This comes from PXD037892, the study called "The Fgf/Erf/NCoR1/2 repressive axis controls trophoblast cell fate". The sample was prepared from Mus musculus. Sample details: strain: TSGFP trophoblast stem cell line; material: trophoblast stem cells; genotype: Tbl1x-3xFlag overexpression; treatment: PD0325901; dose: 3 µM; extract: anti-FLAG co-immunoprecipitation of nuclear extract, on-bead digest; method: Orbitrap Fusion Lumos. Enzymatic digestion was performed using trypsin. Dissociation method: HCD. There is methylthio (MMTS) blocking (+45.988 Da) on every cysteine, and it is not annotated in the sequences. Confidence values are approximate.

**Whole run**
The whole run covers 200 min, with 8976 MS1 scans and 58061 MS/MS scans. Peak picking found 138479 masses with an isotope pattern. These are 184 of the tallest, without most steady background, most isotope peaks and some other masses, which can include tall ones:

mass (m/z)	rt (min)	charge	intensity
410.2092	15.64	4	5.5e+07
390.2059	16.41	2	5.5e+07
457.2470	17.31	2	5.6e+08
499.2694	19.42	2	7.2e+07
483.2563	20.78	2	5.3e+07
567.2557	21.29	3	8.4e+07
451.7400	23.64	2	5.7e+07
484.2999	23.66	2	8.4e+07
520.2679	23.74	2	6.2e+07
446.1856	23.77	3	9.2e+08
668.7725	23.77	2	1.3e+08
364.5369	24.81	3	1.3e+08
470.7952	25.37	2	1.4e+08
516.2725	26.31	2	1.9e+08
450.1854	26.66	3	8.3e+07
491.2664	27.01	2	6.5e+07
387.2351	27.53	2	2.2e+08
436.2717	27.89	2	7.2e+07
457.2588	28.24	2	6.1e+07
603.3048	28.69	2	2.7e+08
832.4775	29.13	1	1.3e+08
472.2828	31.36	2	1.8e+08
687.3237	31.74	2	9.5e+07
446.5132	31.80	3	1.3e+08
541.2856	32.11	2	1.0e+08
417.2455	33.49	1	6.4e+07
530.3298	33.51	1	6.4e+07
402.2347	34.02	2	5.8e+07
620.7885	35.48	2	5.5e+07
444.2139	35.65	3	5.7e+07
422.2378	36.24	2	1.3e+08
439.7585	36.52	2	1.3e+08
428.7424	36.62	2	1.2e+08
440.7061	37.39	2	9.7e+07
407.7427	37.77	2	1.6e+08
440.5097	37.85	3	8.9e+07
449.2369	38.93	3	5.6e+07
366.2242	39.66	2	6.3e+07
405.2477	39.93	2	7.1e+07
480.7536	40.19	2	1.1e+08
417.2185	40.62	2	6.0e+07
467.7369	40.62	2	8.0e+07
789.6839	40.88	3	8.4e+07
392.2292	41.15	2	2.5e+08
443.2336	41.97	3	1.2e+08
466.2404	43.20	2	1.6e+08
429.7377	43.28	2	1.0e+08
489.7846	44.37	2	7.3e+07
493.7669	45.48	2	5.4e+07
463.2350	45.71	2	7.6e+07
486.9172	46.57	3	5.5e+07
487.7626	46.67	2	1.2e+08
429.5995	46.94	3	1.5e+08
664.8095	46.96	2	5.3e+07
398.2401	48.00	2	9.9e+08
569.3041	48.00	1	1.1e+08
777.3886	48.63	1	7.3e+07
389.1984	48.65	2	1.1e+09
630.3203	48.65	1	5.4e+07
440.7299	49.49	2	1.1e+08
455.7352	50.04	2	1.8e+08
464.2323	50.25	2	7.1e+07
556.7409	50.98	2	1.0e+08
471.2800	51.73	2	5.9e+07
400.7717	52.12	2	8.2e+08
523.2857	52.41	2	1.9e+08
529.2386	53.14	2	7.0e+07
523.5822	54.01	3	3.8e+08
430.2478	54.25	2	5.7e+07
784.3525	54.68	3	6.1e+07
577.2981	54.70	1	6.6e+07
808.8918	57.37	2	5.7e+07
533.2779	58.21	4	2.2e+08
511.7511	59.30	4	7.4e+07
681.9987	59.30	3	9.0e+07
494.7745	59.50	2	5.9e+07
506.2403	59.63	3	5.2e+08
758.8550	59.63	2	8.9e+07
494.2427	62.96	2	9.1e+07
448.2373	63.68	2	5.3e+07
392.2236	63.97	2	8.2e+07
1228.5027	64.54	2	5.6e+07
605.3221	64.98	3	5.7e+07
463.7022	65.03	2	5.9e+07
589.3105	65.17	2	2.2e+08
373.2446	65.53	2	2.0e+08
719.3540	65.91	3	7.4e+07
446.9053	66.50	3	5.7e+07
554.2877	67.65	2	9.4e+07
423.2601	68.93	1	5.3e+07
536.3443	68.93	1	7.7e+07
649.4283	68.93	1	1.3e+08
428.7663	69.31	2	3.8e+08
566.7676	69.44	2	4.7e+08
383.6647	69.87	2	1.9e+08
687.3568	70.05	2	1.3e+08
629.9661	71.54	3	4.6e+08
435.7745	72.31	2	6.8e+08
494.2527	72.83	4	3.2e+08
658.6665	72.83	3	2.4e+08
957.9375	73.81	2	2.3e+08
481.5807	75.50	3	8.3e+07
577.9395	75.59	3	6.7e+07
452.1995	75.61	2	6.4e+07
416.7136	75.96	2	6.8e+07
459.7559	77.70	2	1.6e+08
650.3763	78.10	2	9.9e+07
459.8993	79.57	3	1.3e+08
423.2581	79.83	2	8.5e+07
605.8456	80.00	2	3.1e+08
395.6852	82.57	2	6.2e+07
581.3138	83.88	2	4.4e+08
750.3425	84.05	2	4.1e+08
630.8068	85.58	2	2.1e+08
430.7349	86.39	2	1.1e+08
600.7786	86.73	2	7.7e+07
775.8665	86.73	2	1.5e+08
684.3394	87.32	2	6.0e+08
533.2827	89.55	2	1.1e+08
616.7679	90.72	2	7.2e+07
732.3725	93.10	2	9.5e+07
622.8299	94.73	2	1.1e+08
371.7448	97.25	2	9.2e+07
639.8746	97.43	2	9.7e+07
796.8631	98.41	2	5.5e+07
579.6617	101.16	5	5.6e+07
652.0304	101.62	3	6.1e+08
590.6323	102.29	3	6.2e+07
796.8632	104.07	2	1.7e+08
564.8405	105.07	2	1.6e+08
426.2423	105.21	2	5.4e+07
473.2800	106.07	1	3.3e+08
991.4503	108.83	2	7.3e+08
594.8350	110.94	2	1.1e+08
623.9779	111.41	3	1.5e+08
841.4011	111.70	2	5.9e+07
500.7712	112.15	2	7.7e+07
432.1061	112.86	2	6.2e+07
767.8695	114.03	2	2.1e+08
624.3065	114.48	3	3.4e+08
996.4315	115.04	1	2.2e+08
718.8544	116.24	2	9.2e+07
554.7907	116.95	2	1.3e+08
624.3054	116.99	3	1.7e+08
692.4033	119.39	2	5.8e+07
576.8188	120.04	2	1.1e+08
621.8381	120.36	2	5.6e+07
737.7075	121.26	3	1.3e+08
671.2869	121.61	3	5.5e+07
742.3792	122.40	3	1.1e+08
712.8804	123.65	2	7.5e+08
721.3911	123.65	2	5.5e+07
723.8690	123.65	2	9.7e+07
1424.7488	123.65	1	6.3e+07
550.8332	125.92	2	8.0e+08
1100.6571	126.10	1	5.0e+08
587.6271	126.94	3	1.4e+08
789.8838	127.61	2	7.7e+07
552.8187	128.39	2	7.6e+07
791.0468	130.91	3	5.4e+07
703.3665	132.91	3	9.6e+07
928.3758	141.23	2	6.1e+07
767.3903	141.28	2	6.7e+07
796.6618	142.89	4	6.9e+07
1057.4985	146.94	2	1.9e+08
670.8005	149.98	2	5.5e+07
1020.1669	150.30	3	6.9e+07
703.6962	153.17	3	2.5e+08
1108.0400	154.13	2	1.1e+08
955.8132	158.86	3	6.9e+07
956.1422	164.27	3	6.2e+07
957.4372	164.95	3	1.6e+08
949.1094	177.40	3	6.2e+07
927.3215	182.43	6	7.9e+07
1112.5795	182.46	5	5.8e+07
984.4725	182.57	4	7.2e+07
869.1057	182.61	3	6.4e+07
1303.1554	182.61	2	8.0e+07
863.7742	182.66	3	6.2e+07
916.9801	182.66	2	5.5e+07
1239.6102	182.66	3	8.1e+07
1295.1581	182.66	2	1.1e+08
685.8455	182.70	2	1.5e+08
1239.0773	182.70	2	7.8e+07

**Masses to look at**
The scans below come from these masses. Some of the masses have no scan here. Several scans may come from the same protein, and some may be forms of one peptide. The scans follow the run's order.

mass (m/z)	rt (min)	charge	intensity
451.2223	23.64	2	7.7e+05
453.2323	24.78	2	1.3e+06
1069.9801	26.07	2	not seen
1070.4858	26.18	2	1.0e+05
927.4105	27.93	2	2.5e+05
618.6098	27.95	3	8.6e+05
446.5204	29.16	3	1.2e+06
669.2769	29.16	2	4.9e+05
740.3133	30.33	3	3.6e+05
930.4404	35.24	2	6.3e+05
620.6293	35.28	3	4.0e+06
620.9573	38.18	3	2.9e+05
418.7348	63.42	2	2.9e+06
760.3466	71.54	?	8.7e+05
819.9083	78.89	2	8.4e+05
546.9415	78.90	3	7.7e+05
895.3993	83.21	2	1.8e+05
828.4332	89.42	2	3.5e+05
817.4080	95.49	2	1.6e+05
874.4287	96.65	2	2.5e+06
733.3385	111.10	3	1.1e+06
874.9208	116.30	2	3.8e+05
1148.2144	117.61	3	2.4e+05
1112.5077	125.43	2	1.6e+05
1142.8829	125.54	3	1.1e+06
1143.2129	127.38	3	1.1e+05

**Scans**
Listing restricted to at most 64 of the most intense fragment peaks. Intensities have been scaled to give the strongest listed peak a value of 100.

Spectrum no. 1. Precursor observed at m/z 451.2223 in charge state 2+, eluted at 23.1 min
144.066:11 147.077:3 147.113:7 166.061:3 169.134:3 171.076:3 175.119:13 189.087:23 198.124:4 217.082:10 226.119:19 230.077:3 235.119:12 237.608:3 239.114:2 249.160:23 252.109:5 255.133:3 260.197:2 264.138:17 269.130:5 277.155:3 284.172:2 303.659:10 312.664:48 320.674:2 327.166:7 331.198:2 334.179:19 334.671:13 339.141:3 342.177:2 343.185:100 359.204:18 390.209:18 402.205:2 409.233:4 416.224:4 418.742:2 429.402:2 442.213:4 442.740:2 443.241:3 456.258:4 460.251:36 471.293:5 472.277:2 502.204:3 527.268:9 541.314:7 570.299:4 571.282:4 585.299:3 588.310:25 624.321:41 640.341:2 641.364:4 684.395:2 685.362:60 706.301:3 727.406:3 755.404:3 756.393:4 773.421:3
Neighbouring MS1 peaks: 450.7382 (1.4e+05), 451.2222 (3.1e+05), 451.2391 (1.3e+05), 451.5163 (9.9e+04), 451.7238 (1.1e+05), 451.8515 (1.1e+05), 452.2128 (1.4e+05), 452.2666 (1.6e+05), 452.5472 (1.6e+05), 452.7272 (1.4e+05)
Fragment annotation:
mz,ion
175.119,y1
189.087,a2
198.124,int. PQ-CO
217.082,b2
226.119,int. PQ
327.166,int. TPQ
334.179,y6-H2O^2+
334.671,y6-NH3^2+
342.177,y3-NH3
343.185,y6^2+
359.204,y3
442.213,precursor-H2O^2+
460.251,y4
570.299,y5-H2O
571.282,y5-NH3
588.310,y5
685.362,y6
Interpretation: DTPQTPSR, 0.98
Protein: Serine/arginine repetitive matrix protein 2 (Srrm2, Q8BTI8)

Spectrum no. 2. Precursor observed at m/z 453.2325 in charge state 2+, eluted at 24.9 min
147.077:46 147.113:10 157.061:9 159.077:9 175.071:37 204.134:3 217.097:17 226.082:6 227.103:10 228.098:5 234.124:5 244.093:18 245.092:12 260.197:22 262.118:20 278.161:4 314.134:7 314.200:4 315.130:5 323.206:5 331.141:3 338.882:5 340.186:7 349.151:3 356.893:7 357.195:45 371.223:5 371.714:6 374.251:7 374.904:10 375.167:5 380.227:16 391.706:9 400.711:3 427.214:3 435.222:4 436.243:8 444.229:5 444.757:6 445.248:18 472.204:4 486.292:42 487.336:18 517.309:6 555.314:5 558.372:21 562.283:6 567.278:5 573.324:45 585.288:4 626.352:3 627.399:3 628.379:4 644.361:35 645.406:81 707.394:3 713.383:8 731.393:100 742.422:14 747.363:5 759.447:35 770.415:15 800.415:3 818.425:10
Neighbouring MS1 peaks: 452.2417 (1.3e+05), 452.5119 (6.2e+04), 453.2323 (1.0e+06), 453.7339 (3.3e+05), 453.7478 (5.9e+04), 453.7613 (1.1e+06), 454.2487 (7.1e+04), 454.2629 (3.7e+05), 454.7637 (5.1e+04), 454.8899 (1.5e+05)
Fragment annotation:
mz,ion
147.077,a2
147.113,y1
157.061,b2-H2O
159.077,int. SA
175.071,b2
227.103,int. PE
244.093,b3-H2O
260.197,y2
278.161,y5-H2O^2+
314.134,int. SPE
315.130,b4-H2O
340.186,int. PEL
357.195,y7-H2O^2+
400.711,y8-H2O^2+
444.229,precursor-H2O^2+
486.292,y4
555.314,y5-H2O
573.324,y5
626.352,y6-H2O
644.361,y6
713.383,y7-H2O
731.393,y7
800.415,y8-H2O
818.425,y8
Interpretation: SSSASPELK, 0.99
Protein: Serine/arginine repetitive matrix protein 2 (Srrm2, Q8BTI8)

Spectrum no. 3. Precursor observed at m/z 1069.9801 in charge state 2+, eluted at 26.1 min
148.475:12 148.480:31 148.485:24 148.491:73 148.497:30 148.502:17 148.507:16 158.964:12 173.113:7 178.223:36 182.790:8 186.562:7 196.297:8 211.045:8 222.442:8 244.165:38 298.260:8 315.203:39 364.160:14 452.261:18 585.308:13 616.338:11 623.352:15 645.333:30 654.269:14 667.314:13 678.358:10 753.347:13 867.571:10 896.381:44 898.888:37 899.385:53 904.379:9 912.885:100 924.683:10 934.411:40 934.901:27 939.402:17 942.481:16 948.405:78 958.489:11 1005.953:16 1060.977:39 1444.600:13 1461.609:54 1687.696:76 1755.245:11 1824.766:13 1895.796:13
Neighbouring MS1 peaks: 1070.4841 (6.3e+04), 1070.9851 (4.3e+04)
Fragment annotation:
mz,ion
244.165,y2
315.203,y3
364.160,int. PEH
452.261,y4
678.358,y6
753.347,b7
904.379,b18-NH3^2+
912.885,b18^2+
939.402,b19-H2O^2+
948.405,b19^2+
1060.977,precursor-H2O^2+
1461.609,b15
1687.696,b17
1824.766,b18
1895.796,b19
Interpretation: ERGPSPEGSSSSESSPEHAPK, 0.90
Protein: Serine/arginine repetitive matrix protein 2 (Srrm2, Q8BTI8)

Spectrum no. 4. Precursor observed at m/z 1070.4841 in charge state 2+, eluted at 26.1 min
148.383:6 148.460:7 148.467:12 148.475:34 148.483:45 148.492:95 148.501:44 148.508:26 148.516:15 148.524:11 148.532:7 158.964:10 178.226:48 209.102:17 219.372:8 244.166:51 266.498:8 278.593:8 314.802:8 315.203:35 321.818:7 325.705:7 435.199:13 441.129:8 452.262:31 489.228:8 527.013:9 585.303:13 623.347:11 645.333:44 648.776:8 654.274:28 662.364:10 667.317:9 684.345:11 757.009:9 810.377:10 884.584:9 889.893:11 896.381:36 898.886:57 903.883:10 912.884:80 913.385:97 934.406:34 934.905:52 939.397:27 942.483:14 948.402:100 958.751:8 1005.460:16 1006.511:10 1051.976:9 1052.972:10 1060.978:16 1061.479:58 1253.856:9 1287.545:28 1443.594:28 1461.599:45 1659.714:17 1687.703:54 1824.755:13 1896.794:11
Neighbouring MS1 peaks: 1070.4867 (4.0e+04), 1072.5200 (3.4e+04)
Fragment annotation:
mz,ion
209.102,int. HA
244.166,y2
315.203,y3
435.199,int. PEHA
452.262,y4
810.377,b8
889.893,y18-H2O^2+
903.883,b18-H2O^2+
912.884,b18^2+
913.385,b18^2+ isotope
939.397,b19-H2O^2+
948.402,b19^2+
1005.460,y20^2+
1060.978,precursor-H2O^2+
1061.479,precursor-NH3^2+
1287.545,b13
1443.594,b15-H2O
1461.599,b15
1659.714,a17
1687.703,b17
1824.755,b18
Interpretation: ERGPSPEGSSSSESSPEHAPK picked at isotope +1, 0.90
Protein: Serine/arginine repetitive matrix protein 2 (Srrm2, Q8BTI8)

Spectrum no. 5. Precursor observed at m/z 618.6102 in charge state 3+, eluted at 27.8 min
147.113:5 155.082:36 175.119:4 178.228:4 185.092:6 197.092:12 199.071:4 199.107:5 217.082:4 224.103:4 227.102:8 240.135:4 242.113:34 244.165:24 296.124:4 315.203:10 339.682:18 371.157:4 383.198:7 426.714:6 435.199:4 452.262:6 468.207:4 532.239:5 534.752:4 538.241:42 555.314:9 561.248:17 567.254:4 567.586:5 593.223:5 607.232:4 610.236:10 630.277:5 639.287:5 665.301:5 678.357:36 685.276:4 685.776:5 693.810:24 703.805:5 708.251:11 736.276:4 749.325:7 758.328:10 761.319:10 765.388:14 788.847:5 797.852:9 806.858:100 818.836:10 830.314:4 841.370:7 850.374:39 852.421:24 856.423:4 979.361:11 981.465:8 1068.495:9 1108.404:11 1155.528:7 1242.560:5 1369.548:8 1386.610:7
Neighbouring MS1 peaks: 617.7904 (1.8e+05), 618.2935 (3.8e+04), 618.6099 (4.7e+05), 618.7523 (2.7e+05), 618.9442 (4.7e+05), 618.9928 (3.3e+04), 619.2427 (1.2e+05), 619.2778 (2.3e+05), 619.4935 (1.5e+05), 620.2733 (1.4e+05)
Against scan 3, the neutral mass is about 285.14 Da lighter. Recurring here: scan 3's y2, y3, y4 and y6. Shifted by that mass: scan 3's b7 to 468.207 (b5 here).
Fragment annotation:
mz,ion
147.113,y1
155.082,b2
185.092,int. PS
199.071,int. SE-H2O
199.107,int. PE-CO
217.082,int. SE
224.103,b3-H2O
227.102,int. PE
242.113,b3
244.165,y2
315.203,y3
339.682,y6^2+
371.157,int. SPEG
383.198,y7^2+
426.714,y8^2+
435.199,int. PEHA
452.262,y4
468.207,b5
534.752,y10^2+
538.241,y16^3+
567.254,y17^3+
567.586,y17^3+ isotope
665.301,y13^2+
678.357,y6
693.810,y14^2+
749.325,y15-H2O^2+
758.328,y15^2+
765.388,y7
797.852,y16-H2O^2+
806.858,y16^2+
841.370,y17-H2O^2+
850.374,y17^2+
852.421,y8
981.465,y9
1068.495,y10
1155.528,y11
1242.560,y12
1386.610,y14
Interpretation: GPSPEGSSSSESSPEHAPK, 0.99
Protein: Serine/arginine repetitive matrix protein 2 (Srrm2, Q8BTI8)

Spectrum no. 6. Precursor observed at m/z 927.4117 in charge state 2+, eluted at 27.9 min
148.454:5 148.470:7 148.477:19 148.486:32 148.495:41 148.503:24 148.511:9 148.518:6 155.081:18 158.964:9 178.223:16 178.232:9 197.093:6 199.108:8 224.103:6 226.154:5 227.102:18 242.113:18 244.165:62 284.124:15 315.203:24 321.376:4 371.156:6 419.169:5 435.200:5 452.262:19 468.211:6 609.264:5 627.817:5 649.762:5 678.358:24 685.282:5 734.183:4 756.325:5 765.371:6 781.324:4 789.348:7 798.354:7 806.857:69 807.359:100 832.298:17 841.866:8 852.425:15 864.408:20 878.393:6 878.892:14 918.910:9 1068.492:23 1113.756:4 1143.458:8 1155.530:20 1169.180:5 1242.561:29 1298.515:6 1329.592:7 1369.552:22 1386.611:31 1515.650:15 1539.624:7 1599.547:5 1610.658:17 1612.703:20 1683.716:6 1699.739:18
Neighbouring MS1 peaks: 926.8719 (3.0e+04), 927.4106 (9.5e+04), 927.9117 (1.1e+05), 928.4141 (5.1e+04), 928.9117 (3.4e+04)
Same neutral mass as scan 5, at another charge and at about the same time. Recurring here: scan 5's y4, y6, y8, y10, y11, y12, y14 and y16^2+.
Fragment annotation:
mz,ion
155.081,b2
199.108,int. PE-CO
224.103,b3-H2O
226.154,y2-H2O
227.102,int. PE
242.113,b3
244.165,y2
284.124,int. PEG
315.203,y3
371.156,int. SPEG
435.200,int. PEHA
452.262,y4
468.211,b5
678.358,y6
806.857,y16^2+
807.359,y16^2+ isotope
841.866,y17-NH3^2+
852.425,y8
1068.492,y10
1155.530,y11
1242.561,y12
1329.592,y13
1386.611,y14
1515.650,y15
1539.624,b16
1610.658,b17
1612.703,y16
1699.739,y17
Interpretation: GPSPEGSSSSESSPEHAPK, 0.99
Protein: Serine/arginine repetitive matrix protein 2 (Srrm2, Q8BTI8)

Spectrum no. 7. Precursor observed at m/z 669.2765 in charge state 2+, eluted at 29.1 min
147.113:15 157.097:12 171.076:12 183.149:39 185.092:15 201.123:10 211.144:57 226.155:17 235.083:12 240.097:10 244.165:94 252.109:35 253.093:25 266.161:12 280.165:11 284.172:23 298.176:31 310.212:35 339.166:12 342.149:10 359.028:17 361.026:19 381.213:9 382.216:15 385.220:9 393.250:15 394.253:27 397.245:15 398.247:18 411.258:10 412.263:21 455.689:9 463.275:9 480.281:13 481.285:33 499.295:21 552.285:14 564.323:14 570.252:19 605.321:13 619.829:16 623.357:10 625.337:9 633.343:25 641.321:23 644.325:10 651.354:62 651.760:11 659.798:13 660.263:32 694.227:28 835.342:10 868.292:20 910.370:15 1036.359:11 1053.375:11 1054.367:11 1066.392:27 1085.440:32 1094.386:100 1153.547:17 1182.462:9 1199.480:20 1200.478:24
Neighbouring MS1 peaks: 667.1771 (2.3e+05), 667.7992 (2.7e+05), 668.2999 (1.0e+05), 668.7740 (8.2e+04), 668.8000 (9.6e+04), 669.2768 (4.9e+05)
Fragment annotation:
mz,ion
147.113,y1
235.083,b2-NH3
252.109,b2
266.161,y2-H2O
284.172,y2
385.220,y3
660.263,precursor-NH3^2+
835.342,y7
1053.375,b9
1085.440,y9
1182.462,y10-NH3
1199.480,y10
1200.478,y10 isotope
Interpretation: HNSYTCEATHK picked at isotope +1, 0.90
Protein: IgE L chain kappa (A0A0D5ZY64)

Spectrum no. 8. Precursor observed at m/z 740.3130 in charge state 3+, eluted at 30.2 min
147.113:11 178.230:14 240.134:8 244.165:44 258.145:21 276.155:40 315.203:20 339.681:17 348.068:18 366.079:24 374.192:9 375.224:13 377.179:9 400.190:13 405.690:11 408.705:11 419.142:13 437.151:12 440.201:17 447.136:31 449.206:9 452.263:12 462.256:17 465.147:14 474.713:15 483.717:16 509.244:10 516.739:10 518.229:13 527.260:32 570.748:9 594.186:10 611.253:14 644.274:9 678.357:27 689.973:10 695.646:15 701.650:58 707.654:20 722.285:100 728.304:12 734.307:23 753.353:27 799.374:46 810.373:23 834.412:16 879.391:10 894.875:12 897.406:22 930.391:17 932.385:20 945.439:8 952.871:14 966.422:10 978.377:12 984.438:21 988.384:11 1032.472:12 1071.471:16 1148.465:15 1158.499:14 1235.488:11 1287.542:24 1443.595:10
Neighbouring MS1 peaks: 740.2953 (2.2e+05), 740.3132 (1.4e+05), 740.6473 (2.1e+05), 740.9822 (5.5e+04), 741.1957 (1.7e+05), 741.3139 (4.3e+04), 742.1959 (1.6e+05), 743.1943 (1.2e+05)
Compared with scan 3, this peptide measures about 79.97 Da heavier. Shared peaks include that scan's b7, y2, y3, y4 and y6. Moved by the same mass, divided by the ion's charge: scan 3's b18^2+ to 952.871, b19^2+ to 988.384.
Fragment annotation:
mz,ion
147.113,y1
244.165,y2
315.203,y3
339.681,y6^2+
374.192,y7-H3PO4^2+
377.179,b7^2+
405.690,b8^2+
440.201,b9-H2O^2+
449.206,b9^2+
452.263,y4
483.717,b10-H2O^2+
509.244,b5-H2O
527.260,b5
570.748,b12-H2O^2+
644.274,b13^2+
678.357,y6
707.654,precursor-H3PO4^3+
734.307,precursor-H2O^3+
753.353,b7
810.373,b8
834.412,y8-H3PO4
879.391,b9-H2O
897.406,b9
932.385,y8
952.871,b18^2+
966.422,b10-H2O
984.438,b10
988.384,b19^2+
1071.471,b11
1148.465,y10
1158.499,b12
1235.488,y11
1287.542,b13
1443.595,b15-H3PO4
Interpretation: ERGPSPEGSSSSESS[Phospho]PEHAPK, 0.95
Protein: Serine/arginine repetitive matrix protein 2 (Srrm2, Q8BTI8)

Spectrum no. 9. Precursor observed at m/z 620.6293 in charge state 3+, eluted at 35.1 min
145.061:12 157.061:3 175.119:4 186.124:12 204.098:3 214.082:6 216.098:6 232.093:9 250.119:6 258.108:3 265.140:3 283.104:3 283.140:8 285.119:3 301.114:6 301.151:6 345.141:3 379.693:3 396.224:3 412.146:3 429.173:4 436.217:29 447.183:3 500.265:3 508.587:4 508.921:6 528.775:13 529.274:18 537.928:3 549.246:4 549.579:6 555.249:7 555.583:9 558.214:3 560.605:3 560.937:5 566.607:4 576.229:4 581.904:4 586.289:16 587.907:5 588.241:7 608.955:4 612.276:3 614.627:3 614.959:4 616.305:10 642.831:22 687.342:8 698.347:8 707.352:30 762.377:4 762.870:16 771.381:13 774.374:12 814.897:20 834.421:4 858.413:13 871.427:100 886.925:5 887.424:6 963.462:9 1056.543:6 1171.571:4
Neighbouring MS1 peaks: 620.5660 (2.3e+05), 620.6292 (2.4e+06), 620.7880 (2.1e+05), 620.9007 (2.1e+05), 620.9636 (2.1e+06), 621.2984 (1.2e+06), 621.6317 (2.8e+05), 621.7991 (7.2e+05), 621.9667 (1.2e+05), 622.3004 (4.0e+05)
Fragment annotation:
mz,ion
145.061,b2
175.119,y1
186.124,int. GK
204.098,a3
214.082,b3-H2O
216.098,int. SQ
232.093,b3
258.108,int. QE
265.140,y4^2+
301.114,b4-H2O
301.151,int. DGK
345.141,int. SQE
429.173,b5-H2O
436.217,y8^2+
447.183,b5
500.265,y9^2+
528.775,y10^2+
529.274,y4
558.214,b6-H2O
576.229,b6
586.289,y11^2+
614.627,precursor-H2O^3+
614.959,precursor-NH3^3+
616.305,y5
642.831,y12^2+
687.342,y6
698.347,y13-H2O^2+
707.352,y13^2+
762.377,y14-H2O^2+
762.870,y14-NH3^2+
771.381,y14^2+
774.374,y7
814.897,y15^2+
858.413,y16^2+
871.427,y8
886.925,y17^2+
887.424,y17^2+ isotope
1056.543,y10
1171.571,y11
Interpretation: SGSSQELDGKPSASPQER, 0.99
Protein: Serine/arginine repetitive matrix protein 2 (Srrm2, Q8BTI8)

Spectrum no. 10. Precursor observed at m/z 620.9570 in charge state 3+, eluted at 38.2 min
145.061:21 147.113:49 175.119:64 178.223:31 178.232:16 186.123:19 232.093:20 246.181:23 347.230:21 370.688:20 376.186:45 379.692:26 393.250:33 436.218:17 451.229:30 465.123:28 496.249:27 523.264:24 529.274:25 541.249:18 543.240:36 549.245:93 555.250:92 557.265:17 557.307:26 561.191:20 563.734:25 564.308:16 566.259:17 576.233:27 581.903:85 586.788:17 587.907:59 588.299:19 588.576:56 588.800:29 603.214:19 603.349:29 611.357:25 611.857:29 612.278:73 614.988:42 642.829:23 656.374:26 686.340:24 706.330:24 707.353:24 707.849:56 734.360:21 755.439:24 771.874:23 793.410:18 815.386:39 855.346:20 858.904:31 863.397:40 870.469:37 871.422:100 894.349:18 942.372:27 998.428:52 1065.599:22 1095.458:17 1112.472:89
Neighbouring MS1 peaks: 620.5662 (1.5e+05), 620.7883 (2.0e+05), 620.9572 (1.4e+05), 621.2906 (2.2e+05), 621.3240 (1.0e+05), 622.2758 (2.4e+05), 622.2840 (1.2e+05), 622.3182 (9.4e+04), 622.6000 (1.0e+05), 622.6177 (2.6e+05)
Compared with scan 9, this peptide measures about 0.98 Da heavier. Shared peaks include scan 9's b2, b3, y1, y4, y8, y8^2+, y12^2+ and y13^2+. Shifted by that mass, divided by the ion's charge: that scan's y14^2+ to 771.874, y15^2+ to 815.386, y16^2+ to 858.904.
Fragment annotation:
mz,ion
145.061,b2
175.119,y1
232.093,b3
436.218,y8^2+
529.274,y4
642.829,y12^2+
706.330,b15-H2O^2+
707.353,y13^2+
771.874,y14^2+
815.386,y15^2+
858.904,y16^2+
871.422,y8
Interpretation: SGSSQ[Deamidated]ELDGKPSASPQER, 0.85; alternatively something unlisted, 0.15
Protein: Serine/arginine repetitive matrix protein 2 (Srrm2, Q8BTI8)

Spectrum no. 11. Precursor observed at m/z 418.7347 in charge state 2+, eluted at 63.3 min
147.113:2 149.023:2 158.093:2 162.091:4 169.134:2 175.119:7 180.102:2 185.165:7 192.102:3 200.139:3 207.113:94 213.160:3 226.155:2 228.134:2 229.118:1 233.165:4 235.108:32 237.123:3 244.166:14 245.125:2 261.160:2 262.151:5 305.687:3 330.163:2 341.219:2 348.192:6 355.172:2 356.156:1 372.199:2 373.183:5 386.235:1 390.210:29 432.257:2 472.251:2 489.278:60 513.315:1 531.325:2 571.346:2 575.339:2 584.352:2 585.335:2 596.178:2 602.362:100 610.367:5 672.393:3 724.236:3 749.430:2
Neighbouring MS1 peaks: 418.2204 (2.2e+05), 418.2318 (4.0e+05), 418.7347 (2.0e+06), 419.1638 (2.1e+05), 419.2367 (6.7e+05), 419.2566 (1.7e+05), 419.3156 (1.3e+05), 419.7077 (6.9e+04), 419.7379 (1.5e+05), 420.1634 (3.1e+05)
Fragment annotation:
mz,ion
158.093,y1-NH3
175.119,y1
185.165,int. LV-CO
200.139,int. VQ-CO
207.113,a2
213.160,int. LV
228.134,int. VQ
233.165,int. FL-CO
235.108,b2
245.125,y2-NH3
261.160,int. FL
262.151,y2
341.219,int. LVQ
348.192,b3
372.199,y3-H2O
373.183,y3-NH3
390.210,y3
472.251,y4-NH3
489.278,y4
584.352,y5-H2O
585.335,y5-NH3
602.362,y5
749.430,y6
Interpretation: SFLVQSR, 0.99
Protein: Serine/arginine repetitive matrix protein 2 (Srrm2, Q8BTI8)

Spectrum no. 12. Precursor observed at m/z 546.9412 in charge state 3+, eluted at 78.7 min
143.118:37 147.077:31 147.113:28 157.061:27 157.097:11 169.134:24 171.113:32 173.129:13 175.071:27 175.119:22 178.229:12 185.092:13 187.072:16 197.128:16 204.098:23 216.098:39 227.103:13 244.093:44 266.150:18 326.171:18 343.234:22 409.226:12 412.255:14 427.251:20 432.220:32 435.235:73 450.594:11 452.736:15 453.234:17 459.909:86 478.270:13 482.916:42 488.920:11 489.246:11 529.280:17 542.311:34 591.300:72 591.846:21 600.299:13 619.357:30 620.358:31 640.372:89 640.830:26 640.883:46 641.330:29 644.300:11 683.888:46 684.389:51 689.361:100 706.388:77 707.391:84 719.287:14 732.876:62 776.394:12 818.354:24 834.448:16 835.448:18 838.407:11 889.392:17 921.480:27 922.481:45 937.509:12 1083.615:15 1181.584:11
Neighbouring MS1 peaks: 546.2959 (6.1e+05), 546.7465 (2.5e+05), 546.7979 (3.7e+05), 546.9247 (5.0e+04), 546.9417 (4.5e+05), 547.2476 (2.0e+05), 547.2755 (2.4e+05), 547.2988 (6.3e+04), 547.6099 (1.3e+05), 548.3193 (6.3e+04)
Fragment annotation:
mz,ion
147.077,a2
147.113,y1
157.061,b2-H2O
175.071,b2
244.093,b3-H2O
343.234,y3
412.255,y4-H3PO4
459.909,y12^3+
488.920,y13^3+
542.311,y10-H3PO4^2+
591.300,y10^2+
591.846,y11-H3PO4^2+
640.372,y12-H3PO4^2+
640.830,y11^2+
641.330,y11^2+ isotope
683.888,y13-H3PO4^2+
684.389,y13-H3PO4^2+ isotope
689.361,y12^2+
732.876,y13^2+
776.394,y14^2+
1083.615,y10-H3PO4
1181.584,y10
Interpretation: SSSPVTELTARS[Phospho]PVK, 0.85; alternatively something unlisted, 0.15
Protein: Serine/arginine repetitive matrix protein 2 (Srrm2, Q8BTI8)

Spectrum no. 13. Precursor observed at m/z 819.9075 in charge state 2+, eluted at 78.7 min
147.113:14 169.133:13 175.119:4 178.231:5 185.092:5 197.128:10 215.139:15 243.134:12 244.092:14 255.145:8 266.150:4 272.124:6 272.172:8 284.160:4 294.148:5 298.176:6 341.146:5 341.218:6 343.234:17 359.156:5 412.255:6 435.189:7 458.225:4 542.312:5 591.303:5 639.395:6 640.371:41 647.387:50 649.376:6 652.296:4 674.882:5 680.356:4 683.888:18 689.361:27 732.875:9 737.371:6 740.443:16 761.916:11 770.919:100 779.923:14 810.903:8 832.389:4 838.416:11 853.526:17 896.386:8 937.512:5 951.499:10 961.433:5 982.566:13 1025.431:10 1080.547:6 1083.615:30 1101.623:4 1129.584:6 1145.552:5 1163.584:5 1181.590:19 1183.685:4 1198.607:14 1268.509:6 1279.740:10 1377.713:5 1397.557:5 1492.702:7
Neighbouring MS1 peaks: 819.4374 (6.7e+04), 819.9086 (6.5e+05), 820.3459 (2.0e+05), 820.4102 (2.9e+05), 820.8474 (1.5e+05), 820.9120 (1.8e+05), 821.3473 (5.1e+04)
Same neutral mass as scan 12, in a different charge state and at about the same time. The peaks in common include scan 12's y1, y3, y10, y10^2+, y12^2+ and y13^2+.
Fragment annotation:
mz,ion
147.113,y1
169.133,int. PV-CO
185.092,int. SP
197.128,int. PV
215.139,int. LT
243.134,int. EL
244.092,b3-H2O
266.150,int. SPV-H2O
272.124,int. SSP
284.160,int. SPV
298.176,int. PVT
341.146,b4-H2O
343.234,y3
359.156,b4
412.255,y4-H3PO4
458.225,b5
542.312,y10-H3PO4^2+
591.303,y10^2+
639.395,y6-H3PO4
640.371,y12-H3PO4^2+
680.356,y12-H2O^2+
683.888,y13-H3PO4^2+
689.361,y12^2+
732.875,y13^2+
737.371,y6
740.443,y7-H3PO4
770.919,precursor-H3PO4^2+
810.903,precursor-H2O^2+
838.416,y7
853.526,y8-H3PO4
951.499,y8
982.566,y9-H3PO4
1080.547,y9
1083.615,y10-H3PO4
1129.584,b11
1163.584,y10-H2O
1181.590,y10
1198.607,b12-H3PO4
1279.740,y12-H3PO4
1377.713,y12
1492.702,b14
Interpretation: SSSPVTELTARS[Phospho]PVK, 0.99
Protein: Serine/arginine repetitive matrix protein 2 (Srrm2, Q8BTI8)

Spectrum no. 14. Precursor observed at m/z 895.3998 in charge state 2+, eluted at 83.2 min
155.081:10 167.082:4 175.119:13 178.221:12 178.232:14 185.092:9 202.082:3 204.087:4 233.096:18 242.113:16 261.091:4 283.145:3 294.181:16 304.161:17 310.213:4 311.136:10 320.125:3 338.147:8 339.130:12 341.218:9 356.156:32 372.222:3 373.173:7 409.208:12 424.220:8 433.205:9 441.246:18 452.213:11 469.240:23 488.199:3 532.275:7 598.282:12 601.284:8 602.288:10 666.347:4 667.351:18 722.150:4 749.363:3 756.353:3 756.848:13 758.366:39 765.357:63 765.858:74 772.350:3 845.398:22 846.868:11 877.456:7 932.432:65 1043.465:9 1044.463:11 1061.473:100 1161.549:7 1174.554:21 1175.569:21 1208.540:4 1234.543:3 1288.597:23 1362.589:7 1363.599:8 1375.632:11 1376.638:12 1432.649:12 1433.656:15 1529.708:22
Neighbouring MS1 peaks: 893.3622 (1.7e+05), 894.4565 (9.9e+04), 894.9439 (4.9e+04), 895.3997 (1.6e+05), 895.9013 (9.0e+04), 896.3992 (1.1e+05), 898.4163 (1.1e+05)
Fragment annotation:
mz,ion
155.081,int. PG
167.082,int. SP-H2O
175.119,y1
185.092,int. SP
202.082,int. SN
233.096,a2
242.113,int. PGS
261.091,b2
304.161,y2
356.156,int. PGSN
433.205,y3
469.240,int. PGSNI
532.275,y4
598.282,int. PGSNIE
756.353,y14-H2O^2+
756.848,y14-NH3^2+
758.366,y6
765.357,y14^2+
765.858,y14^2+ isotope
845.398,y7
932.432,y8
1043.465,y9-H2O
1044.463,y9-H2O isotope
1061.473,y9
1174.554,y10
1288.597,y11
1375.632,y12
1376.638,y12 isotope
1432.649,y13
1433.656,y13 isotope
1529.708,y14
Interpretation: EMPGSNIESSPEVEER, 0.99
Protein: Serine/arginine repetitive matrix protein 2 (Srrm2, Q8BTI8)

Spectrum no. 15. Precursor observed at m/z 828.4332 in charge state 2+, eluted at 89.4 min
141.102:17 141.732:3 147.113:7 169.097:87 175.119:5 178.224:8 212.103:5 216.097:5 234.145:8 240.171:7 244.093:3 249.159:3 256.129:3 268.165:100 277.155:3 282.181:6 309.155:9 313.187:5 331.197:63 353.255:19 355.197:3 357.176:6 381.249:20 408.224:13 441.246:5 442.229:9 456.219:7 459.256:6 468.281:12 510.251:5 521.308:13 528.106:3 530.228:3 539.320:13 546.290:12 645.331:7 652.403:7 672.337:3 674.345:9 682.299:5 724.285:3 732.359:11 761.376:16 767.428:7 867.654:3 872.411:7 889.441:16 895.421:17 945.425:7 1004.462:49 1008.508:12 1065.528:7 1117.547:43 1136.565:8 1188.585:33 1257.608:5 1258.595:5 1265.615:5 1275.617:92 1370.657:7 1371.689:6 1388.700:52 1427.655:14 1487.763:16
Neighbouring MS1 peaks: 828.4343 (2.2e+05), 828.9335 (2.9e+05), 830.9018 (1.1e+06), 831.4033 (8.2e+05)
Fragment annotation:
mz,ion
141.102,a2
147.113,y1
169.097,b2
216.097,int. QS
234.145,y2
240.171,a3
244.093,int. DQ
268.165,b3
313.187,y3-H2O
331.197,y3
353.255,a4
357.176,int. LDQ
381.249,b4
441.246,y4-H2O
442.229,y4-NH3
459.256,y4
468.281,b5
521.308,b6-H2O
539.320,b6
546.290,y5
652.403,b7
674.345,y6
761.376,y7
767.428,b8
872.411,y8-NH3
889.441,y8
1004.462,y9
1117.547,y10
1188.585,y11
1257.608,y12-H2O
1258.595,y12-NH3
1275.617,y12
1388.700,y13
1487.763,y14
Interpretation: PAVLSALDQSQSQPSK, 0.99
Protein: Serine/arginine repetitive matrix protein 2 (Srrm2, Q8BTI8)

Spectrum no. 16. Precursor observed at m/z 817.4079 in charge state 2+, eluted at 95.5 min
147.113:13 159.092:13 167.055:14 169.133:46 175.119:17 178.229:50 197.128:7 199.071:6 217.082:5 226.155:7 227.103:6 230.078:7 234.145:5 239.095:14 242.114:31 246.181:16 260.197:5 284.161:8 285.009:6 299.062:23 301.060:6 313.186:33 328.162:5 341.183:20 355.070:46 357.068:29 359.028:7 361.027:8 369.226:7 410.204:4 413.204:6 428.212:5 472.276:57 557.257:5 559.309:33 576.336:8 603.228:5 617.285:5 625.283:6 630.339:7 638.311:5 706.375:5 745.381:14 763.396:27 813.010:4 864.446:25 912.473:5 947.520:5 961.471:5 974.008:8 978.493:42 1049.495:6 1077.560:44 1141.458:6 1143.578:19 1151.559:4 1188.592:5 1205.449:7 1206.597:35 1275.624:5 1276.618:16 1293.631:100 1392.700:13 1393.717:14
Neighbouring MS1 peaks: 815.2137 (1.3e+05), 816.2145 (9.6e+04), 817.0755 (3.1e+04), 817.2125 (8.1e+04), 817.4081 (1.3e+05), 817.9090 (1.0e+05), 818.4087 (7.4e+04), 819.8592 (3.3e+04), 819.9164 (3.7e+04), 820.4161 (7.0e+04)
Fragment annotation:
mz,ion
147.113,y1
169.133,int. PV-CO
197.128,int. PV
199.071,int. SE-H2O
217.082,int. SE
227.103,int. PE
242.114,b3
246.181,y2
284.161,int. PVS
313.186,a4
341.183,b4
410.204,b5-H2O
413.204,int. PVSE
428.212,b5
472.276,y4
557.257,b6
559.309,y5
638.311,b7-H2O
706.375,y6
745.381,y14^2+
763.396,y7
864.446,y8
961.471,y9-NH3
978.493,y9
1077.560,y10
1188.592,y11-H2O
1206.597,y11
1275.624,y12-H2O
1293.631,y12
1392.700,y13
Interpretation: SGPVSEVNTGFSPEVK, 0.99
Protein: Serine/arginine repetitive matrix protein 2 (Srrm2, Q8BTI8)

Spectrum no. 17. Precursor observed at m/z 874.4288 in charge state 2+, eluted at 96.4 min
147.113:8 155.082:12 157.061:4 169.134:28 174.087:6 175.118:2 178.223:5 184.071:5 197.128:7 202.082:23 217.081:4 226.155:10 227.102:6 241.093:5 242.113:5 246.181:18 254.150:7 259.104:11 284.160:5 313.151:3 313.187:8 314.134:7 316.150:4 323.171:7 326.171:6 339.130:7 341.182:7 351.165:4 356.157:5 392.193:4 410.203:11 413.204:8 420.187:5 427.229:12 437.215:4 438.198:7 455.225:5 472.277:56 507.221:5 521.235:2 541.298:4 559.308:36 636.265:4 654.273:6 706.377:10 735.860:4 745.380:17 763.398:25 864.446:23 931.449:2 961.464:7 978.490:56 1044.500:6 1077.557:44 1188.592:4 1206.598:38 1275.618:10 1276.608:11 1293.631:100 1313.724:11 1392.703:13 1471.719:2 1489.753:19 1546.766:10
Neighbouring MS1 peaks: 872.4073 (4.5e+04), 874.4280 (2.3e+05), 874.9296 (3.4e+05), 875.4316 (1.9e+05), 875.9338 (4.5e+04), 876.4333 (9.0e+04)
Compared with scan 16, the neutral mass is about 114.04 Da heavier. Recurring here: scan 16's y7, y8, y9, y10, y11, y12, y13 and y14^2+. Moved by the same mass: scan 16's b3 to 356.157 (b4 here), b4 to 455.225 (b5 here).
Fragment annotation:
mz,ion
147.113,y1
155.082,int. GP
169.134,int. PV-CO
174.087,a2
184.071,b2-H2O
197.128,int. PV
202.082,b2
217.081,int. SE
227.102,int. PE
241.093,b3-H2O
242.113,int. SGP
246.181,y2
254.150,int. GPV
259.104,b3
284.160,int. PVS
314.134,int. SPE
316.150,int. VSE
326.171,int. PEV
339.130,b4-NH3
341.182,int. SGPV
356.157,b4
413.204,int. PVSE
420.187,int. NTGF
427.229,a5
437.215,b5-H2O
438.198,b5-NH3
455.225,b5
472.277,y4
541.298,y5-H2O
559.308,y5
654.273,b7-NH3
706.377,y6
745.380,y14^2+
763.398,y7
864.446,y8
961.464,y9-NH3
978.490,y9
1077.557,y10
1188.592,y11-H2O
1206.598,y11
1275.618,y12-H2O
1276.608,y12-NH3
1293.631,y12
1392.703,y13
1489.753,y14
1546.766,y15
Interpretation: NSGPVSEVNTGFSPEVK, 0.99
Protein: Serine/arginine repetitive matrix protein 2 (Srrm2, Q8BTI8)

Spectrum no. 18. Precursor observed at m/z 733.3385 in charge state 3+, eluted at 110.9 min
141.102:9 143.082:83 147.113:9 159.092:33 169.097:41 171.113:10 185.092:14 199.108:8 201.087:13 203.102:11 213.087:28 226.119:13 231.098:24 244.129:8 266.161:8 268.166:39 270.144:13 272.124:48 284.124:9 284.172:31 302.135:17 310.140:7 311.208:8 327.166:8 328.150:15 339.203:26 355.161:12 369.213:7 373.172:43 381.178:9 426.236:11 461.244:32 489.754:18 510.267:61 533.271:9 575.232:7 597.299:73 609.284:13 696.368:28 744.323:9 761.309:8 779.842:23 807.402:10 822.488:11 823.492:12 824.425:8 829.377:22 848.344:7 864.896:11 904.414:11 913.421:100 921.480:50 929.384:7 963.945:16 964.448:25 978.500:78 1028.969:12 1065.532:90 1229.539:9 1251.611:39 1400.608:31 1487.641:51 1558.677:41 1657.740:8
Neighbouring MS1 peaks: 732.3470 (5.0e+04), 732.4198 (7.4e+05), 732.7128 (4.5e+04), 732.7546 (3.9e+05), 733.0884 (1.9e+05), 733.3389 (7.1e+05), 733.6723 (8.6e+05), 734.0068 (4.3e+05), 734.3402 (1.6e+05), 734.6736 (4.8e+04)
Fragment annotation:
mz,ion
141.102,int. PA-CO
143.082,b2
147.113,y1
159.092,immonium W
169.097,int. PA
171.113,int. AV
185.092,int. SP
199.108,int. TP
201.087,int. AE
203.102,int. ET-CO
213.087,int. ET-H2O
226.119,int. PQ
231.098,int. ET
244.129,a3
266.161,y2-H2O
268.166,int. PAV
270.144,int. TPA
272.124,b3
284.124,int. AET-H2O
284.172,y2
302.135,int. AET
310.140,int. ETP-H2O
328.150,int. ETP
339.203,int. PAVA
355.161,b4-H2O
369.213,int. TPAV
373.172,b4
426.236,int. PAVAS
461.244,y8^2+
489.754,y9^2+
510.267,y4
533.271,y10^2+
575.232,int. PAVASC
597.299,y5
696.368,y6
744.323,y13^2+
779.842,y14^2+
807.402,y7-NH3
824.425,y7
829.377,y15^2+
864.896,y16^2+
904.414,y17-H2O^2+
913.421,y17^2+
921.480,y8
929.384,b10-H2O
963.945,y18^2+
964.448,y18^2+ isotope
978.500,y9
1065.532,y10
1251.611,y11
1400.608,y12
1487.641,y13
1558.677,y14
1657.740,y15
Interpretation: AAETPAVASCWSGPQVSPEHK, 0.99
Protein: Serine/arginine repetitive matrix protein 2 (Srrm2, Q8BTI8)

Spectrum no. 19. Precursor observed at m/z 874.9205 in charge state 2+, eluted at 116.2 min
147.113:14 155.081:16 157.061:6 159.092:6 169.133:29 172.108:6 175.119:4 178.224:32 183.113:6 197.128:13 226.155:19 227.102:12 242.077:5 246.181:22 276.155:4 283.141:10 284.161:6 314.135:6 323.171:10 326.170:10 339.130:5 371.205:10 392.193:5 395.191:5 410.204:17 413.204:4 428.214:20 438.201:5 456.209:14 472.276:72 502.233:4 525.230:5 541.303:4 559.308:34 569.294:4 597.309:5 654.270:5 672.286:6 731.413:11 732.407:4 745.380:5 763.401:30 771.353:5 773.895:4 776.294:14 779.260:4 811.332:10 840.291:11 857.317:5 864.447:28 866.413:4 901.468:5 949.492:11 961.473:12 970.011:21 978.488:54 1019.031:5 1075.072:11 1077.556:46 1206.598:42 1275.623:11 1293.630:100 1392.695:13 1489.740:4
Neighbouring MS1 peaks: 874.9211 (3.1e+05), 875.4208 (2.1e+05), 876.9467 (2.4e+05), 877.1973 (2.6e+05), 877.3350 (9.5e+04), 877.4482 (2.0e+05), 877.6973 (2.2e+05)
Against scan 17, the neutral mass is about 0.98 Da heavier. Shared peaks include that scan's y8, y9, y10, y11, y12, y13, y14 and y14^2+. Moved by the same mass: scan 17's b5 to 456.209.
Fragment annotation:
mz,ion
147.113,y1
155.081,int. GP
169.133,int. PV-CO
197.128,int. PV
227.102,int. PE
242.077,b3-H2O
246.181,y2
284.161,int. PVS
314.135,int. SPE
326.170,int. PEV
339.130,b4-H2O
413.204,int. PVSE
428.214,a5
438.201,b5-H2O
456.209,b5
472.276,y4
525.230,b6-H2O
541.303,y5-H2O
559.308,y5
654.270,b7-H2O
672.286,b7
745.380,y14^2+
763.401,y7
771.353,b8
773.895,y15^2+
864.447,y8
866.413,precursor-NH3^2+
978.488,y9
1077.556,y10
1206.598,y11
1275.623,y12-H2O
1293.630,y12
1392.695,y13
1489.740,y14
Interpretation: N[Deamidated]SGPVSEVNTGFSPEVK, 0.99
Protein: Serine/arginine repetitive matrix protein 2 (Srrm2, Q8BTI8)

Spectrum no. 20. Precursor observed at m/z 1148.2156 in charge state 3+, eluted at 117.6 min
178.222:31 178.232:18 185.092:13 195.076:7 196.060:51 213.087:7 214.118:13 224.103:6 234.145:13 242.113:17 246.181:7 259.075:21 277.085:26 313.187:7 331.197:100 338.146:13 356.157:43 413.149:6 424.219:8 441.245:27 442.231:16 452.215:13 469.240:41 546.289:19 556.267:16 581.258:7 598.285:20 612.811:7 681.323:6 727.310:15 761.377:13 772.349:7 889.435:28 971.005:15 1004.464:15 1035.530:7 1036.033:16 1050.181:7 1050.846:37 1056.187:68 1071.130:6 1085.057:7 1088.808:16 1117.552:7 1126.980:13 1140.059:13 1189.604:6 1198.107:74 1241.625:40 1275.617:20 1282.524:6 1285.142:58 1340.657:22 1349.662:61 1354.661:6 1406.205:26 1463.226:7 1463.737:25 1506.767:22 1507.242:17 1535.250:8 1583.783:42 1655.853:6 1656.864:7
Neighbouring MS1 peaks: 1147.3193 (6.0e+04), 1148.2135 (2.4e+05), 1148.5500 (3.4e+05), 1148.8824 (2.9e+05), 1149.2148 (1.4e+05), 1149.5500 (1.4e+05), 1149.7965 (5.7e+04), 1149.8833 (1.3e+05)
Against scan 15, the neutral mass is about 1786.77 Da heavier. The peaks in common include that scan's y2, y3, y5, y7, y8, y9, y10 and y12.
Fragment annotation:
mz,ion
185.092,int. SP
213.087,b2-CH4SO
224.103,int. PGS-H2O
234.145,y2
242.113,int. PGS
259.075,b2-H2O
277.085,b2
313.187,y3-H2O
331.197,y3
356.157,int. PGSN
413.149,b4-H2O
441.245,y4-H2O
442.231,y4-NH3
469.240,int. PGSNI
546.289,y5
598.285,int. PGSNIE
681.323,b7-CH4SO
727.310,b7-H2O
761.377,y7
889.435,y8
971.005,y18^2+
1004.464,y9
1035.530,y19^2+
1036.033,y19^2+ isotope
1056.187,y30^3+
1085.057,y20^2+
1117.552,y10
1189.604,y22-NH3^2+
1198.107,y22^2+
1241.625,y23^2+
1275.617,y12
1285.142,y24^2+
1340.657,y25-H2O^2+
1349.662,y25^2+
1406.205,y26^2+
1463.226,y27^2+
1463.737,y27^2+ isotope
1535.250,y29^2+
1583.783,y30^2+
1655.853,y16
1656.864,y16 isotope
Interpretation: EM[Oxidation]PGSNIESSPEVEERPAVLSALDQSQSQPSK, 0.99
Protein: Serine/arginine repetitive matrix protein 2 (Srrm2, Q8BTI8)

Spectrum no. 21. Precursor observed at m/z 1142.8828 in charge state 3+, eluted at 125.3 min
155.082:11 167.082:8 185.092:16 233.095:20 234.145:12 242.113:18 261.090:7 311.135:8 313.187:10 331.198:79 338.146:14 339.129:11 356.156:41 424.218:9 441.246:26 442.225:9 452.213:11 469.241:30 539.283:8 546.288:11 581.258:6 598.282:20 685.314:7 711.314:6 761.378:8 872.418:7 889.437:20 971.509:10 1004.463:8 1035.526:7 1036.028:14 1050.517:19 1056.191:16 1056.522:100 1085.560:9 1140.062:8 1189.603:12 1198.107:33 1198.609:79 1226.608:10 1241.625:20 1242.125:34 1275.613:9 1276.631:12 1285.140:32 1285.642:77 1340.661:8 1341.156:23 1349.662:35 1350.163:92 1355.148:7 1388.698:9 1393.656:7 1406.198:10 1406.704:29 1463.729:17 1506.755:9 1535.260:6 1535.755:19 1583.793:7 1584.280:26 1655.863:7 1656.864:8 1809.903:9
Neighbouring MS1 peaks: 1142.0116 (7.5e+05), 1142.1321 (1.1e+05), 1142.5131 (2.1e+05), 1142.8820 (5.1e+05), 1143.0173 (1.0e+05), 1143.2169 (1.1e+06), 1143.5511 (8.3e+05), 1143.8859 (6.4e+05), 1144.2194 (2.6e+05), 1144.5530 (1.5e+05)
Against scan 20, this peptide measures about 16.00 Da lighter. The peaks in common include that scan's y19^2+, y22^2+, y23^2+, y24^2+, y25^2+, y26^2+, y29^2+ and y30^3+. Shifted by that mass: scan 20's b2 to 261.090.
Fragment annotation:
mz,ion
233.095,a2
234.145,y2
242.113,int. PGS
261.090,b2
313.187,y3-H2O
331.198,y3
356.156,int. PGSN
441.246,y4-H2O
442.225,y4-NH3
469.241,int. PGSNI
546.288,y5
598.282,int. PGSNIE
711.314,b7-H2O
761.378,y7
872.418,y8-NH3
889.437,y8
1004.463,y9
1035.526,y19^2+
1036.028,y19^2+ isotope
1056.191,y30^3+
1189.603,y22-NH3^2+
1198.107,y22^2+
1198.609,y22^2+ isotope
1241.625,y23^2+
1242.125,y23^2+ isotope
1275.613,y12
1276.631,y24-NH3^2+
1285.140,y24^2+
1285.642,y24^2+ isotope
1340.661,y25-H2O^2+
1341.156,y25-NH3^2+
1349.662,y25^2+
1350.163,y25^2+ isotope
1388.698,y13
1406.198,y26^2+
1406.704,y26^2+ isotope
1535.260,y29^2+
1535.755,y29^2+ isotope
1655.863,y16
1656.864,y16 isotope
Interpretation: EMPGSNIESSPEVEERPAVLSALDQSQSQPSK, 0.99
Protein: Serine/arginine repetitive matrix protein 2 (Srrm2, Q8BTI8)

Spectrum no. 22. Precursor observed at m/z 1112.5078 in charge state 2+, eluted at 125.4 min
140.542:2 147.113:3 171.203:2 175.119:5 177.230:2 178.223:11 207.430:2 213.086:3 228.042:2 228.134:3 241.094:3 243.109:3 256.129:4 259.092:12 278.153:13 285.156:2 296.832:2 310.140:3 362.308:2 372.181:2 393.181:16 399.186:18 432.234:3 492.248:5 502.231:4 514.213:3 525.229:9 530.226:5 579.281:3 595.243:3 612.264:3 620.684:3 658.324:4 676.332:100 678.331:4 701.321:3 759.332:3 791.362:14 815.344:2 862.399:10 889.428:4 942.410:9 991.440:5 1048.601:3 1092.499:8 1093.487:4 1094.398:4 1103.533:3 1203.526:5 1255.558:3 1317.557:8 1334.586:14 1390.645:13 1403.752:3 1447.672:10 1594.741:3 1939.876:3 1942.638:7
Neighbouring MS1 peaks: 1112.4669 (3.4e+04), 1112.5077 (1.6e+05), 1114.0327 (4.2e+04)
Fragment annotation:
mz,ion
147.113,y1
213.086,int. DP
228.134,int. LN
243.109,int. NQ
259.092,b2
278.153,y2
285.156,int. LNG
372.181,b3
393.181,y3
399.186,int. DPSV
492.248,y4
525.229,b5-H2O
530.226,int. PSVDM
579.281,y5
612.264,b6-H2O
658.324,y6-H2O
676.332,y6
759.332,b7-H2O
791.362,y7
862.399,y8
991.440,y9
1092.499,y10
1203.526,y11-NH3
1317.557,y12-NH3
1334.586,y12
1447.672,y13
1594.741,y14
Interpretation: EELNGSFLNQTEADPSVDMK, 0.99
Protein: Serine/arginine repetitive matrix protein 2 (Srrm2, Q8BTI8)

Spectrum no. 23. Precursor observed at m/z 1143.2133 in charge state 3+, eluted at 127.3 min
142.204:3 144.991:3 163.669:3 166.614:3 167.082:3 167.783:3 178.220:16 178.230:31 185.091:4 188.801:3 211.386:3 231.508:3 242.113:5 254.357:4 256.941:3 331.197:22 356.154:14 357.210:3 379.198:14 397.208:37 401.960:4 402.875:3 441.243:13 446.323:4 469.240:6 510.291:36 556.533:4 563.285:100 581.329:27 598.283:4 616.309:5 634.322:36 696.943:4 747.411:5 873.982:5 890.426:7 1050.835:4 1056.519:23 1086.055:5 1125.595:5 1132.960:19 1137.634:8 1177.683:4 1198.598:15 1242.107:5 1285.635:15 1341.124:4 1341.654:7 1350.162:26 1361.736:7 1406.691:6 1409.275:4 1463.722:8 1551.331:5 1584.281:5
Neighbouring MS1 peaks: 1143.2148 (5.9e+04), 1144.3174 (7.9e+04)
Fragment annotation:
mz,ion
242.113,int. PGS
331.197,y3
356.154,int. PGSN
441.243,y4-H2O
469.240,int. PGSNI
598.283,int. PGSNIE
890.426,y8
1056.519,y30^3+
1198.598,y22^2+
1242.107,y23^2+
1285.635,y24^2+
1341.124,y25-H2O^2+
1341.654,y25-NH3^2+
1350.162,y25^2+
1406.691,y26^2+
1463.722,y27^2+
1584.281,y30^2+
Interpretation: EMPGSNIESSPEVEERPAVLSALDQ[Deamidated]SQSQPSK, 0.40; alternatively EMPGSNIESSPEVEERPAVLSALDQSQ[Deamidated]SQPSK, 0.35; alternatively EMPGSNIESSPEVEERPAVLSALDQSQSQ[Deamidated]PSK, 0.15; alternatively something unlisted, 0.10
These differ only in where the modification sits.
Protein: Serine/arginine repetitive matrix protein 2 (Srrm2, Q8BTI8)

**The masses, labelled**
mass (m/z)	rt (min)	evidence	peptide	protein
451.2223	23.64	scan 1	DTPQTPSR	Srrm2
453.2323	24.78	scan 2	SSSASPELK	Srrm2
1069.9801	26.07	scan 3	ERGPSPEGSSSSESSPEHAPK	Srrm2
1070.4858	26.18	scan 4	ERGPSPEGSSSSESSPEHAPK picked at isotope +1	Srrm2
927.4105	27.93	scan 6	GPSPEGSSSSESSPEHAPK	Srrm2
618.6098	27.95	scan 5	GPSPEGSSSSESSPEHAPK	Srrm2
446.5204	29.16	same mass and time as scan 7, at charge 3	HNSYTCEATHK picked at isotope +1	IgE L chain kappa (A0A0D5ZY64)
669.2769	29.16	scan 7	HNSYTCEATHK picked at isotope +1	IgE L chain kappa (A0A0D5ZY64)
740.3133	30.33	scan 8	ERGPSPEGSSSSESS[Phospho]PEHAPK	Srrm2
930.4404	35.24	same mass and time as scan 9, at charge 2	SGSSQELDGKPSASPQER	Srrm2
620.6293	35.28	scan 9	SGSSQELDGKPSASPQER	Srrm2
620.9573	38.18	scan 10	SGSSQ[Deamidated]ELDGKPSASPQER	Srrm2
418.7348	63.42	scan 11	SFLVQSR	Srrm2
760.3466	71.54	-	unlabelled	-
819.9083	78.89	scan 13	SSSPVTELTARS[Phospho]PVK	Srrm2
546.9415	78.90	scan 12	SSSPVTELTARS[Phospho]PVK	Srrm2
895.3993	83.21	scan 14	EMPGSNIESSPEVEER	Srrm2
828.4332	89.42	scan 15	PAVLSALDQSQSQPSK	Srrm2
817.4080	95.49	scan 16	SGPVSEVNTGFSPEVK	Srrm2
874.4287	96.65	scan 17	NSGPVSEVNTGFSPEVK	Srrm2
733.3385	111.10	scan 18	AAETPAVASCWSGPQVSPEHK	Srrm2
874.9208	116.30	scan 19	N[Deamidated]SGPVSEVNTGFSPEVK	Srrm2
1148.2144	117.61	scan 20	EM[Oxidation]PGSNIESSPEVEERPAVLSALDQSQSQPSK	Srrm2
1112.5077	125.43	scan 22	EELNGSFLNQTEADPSVDMK	Srrm2
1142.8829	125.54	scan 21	EMPGSNIESSPEVEERPAVLSALDQSQSQPSK	Srrm2
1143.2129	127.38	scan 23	EMPGSNIESSPEVEERPAVLSALDQ[Deamidated]SQSQPSK (site uncertain)	Srrm2

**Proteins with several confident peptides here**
- Scans 1, 2, 3, 4, 5, 6, 8, 9, 10, 11, 12, 13, 14, 15, 16, 17, 18, 19, 20, 21, 22 and 23: 14 peptides of Serine/arginine repetitive matrix protein 2 (Srrm2, Q8BTI8). These scans cover residues 1066-1080, 1117-1123, 1221-1273, 1293-1329, 1376-1384, 1424-1431, 1495-1512 and 1600-1620 of its 2703 residues.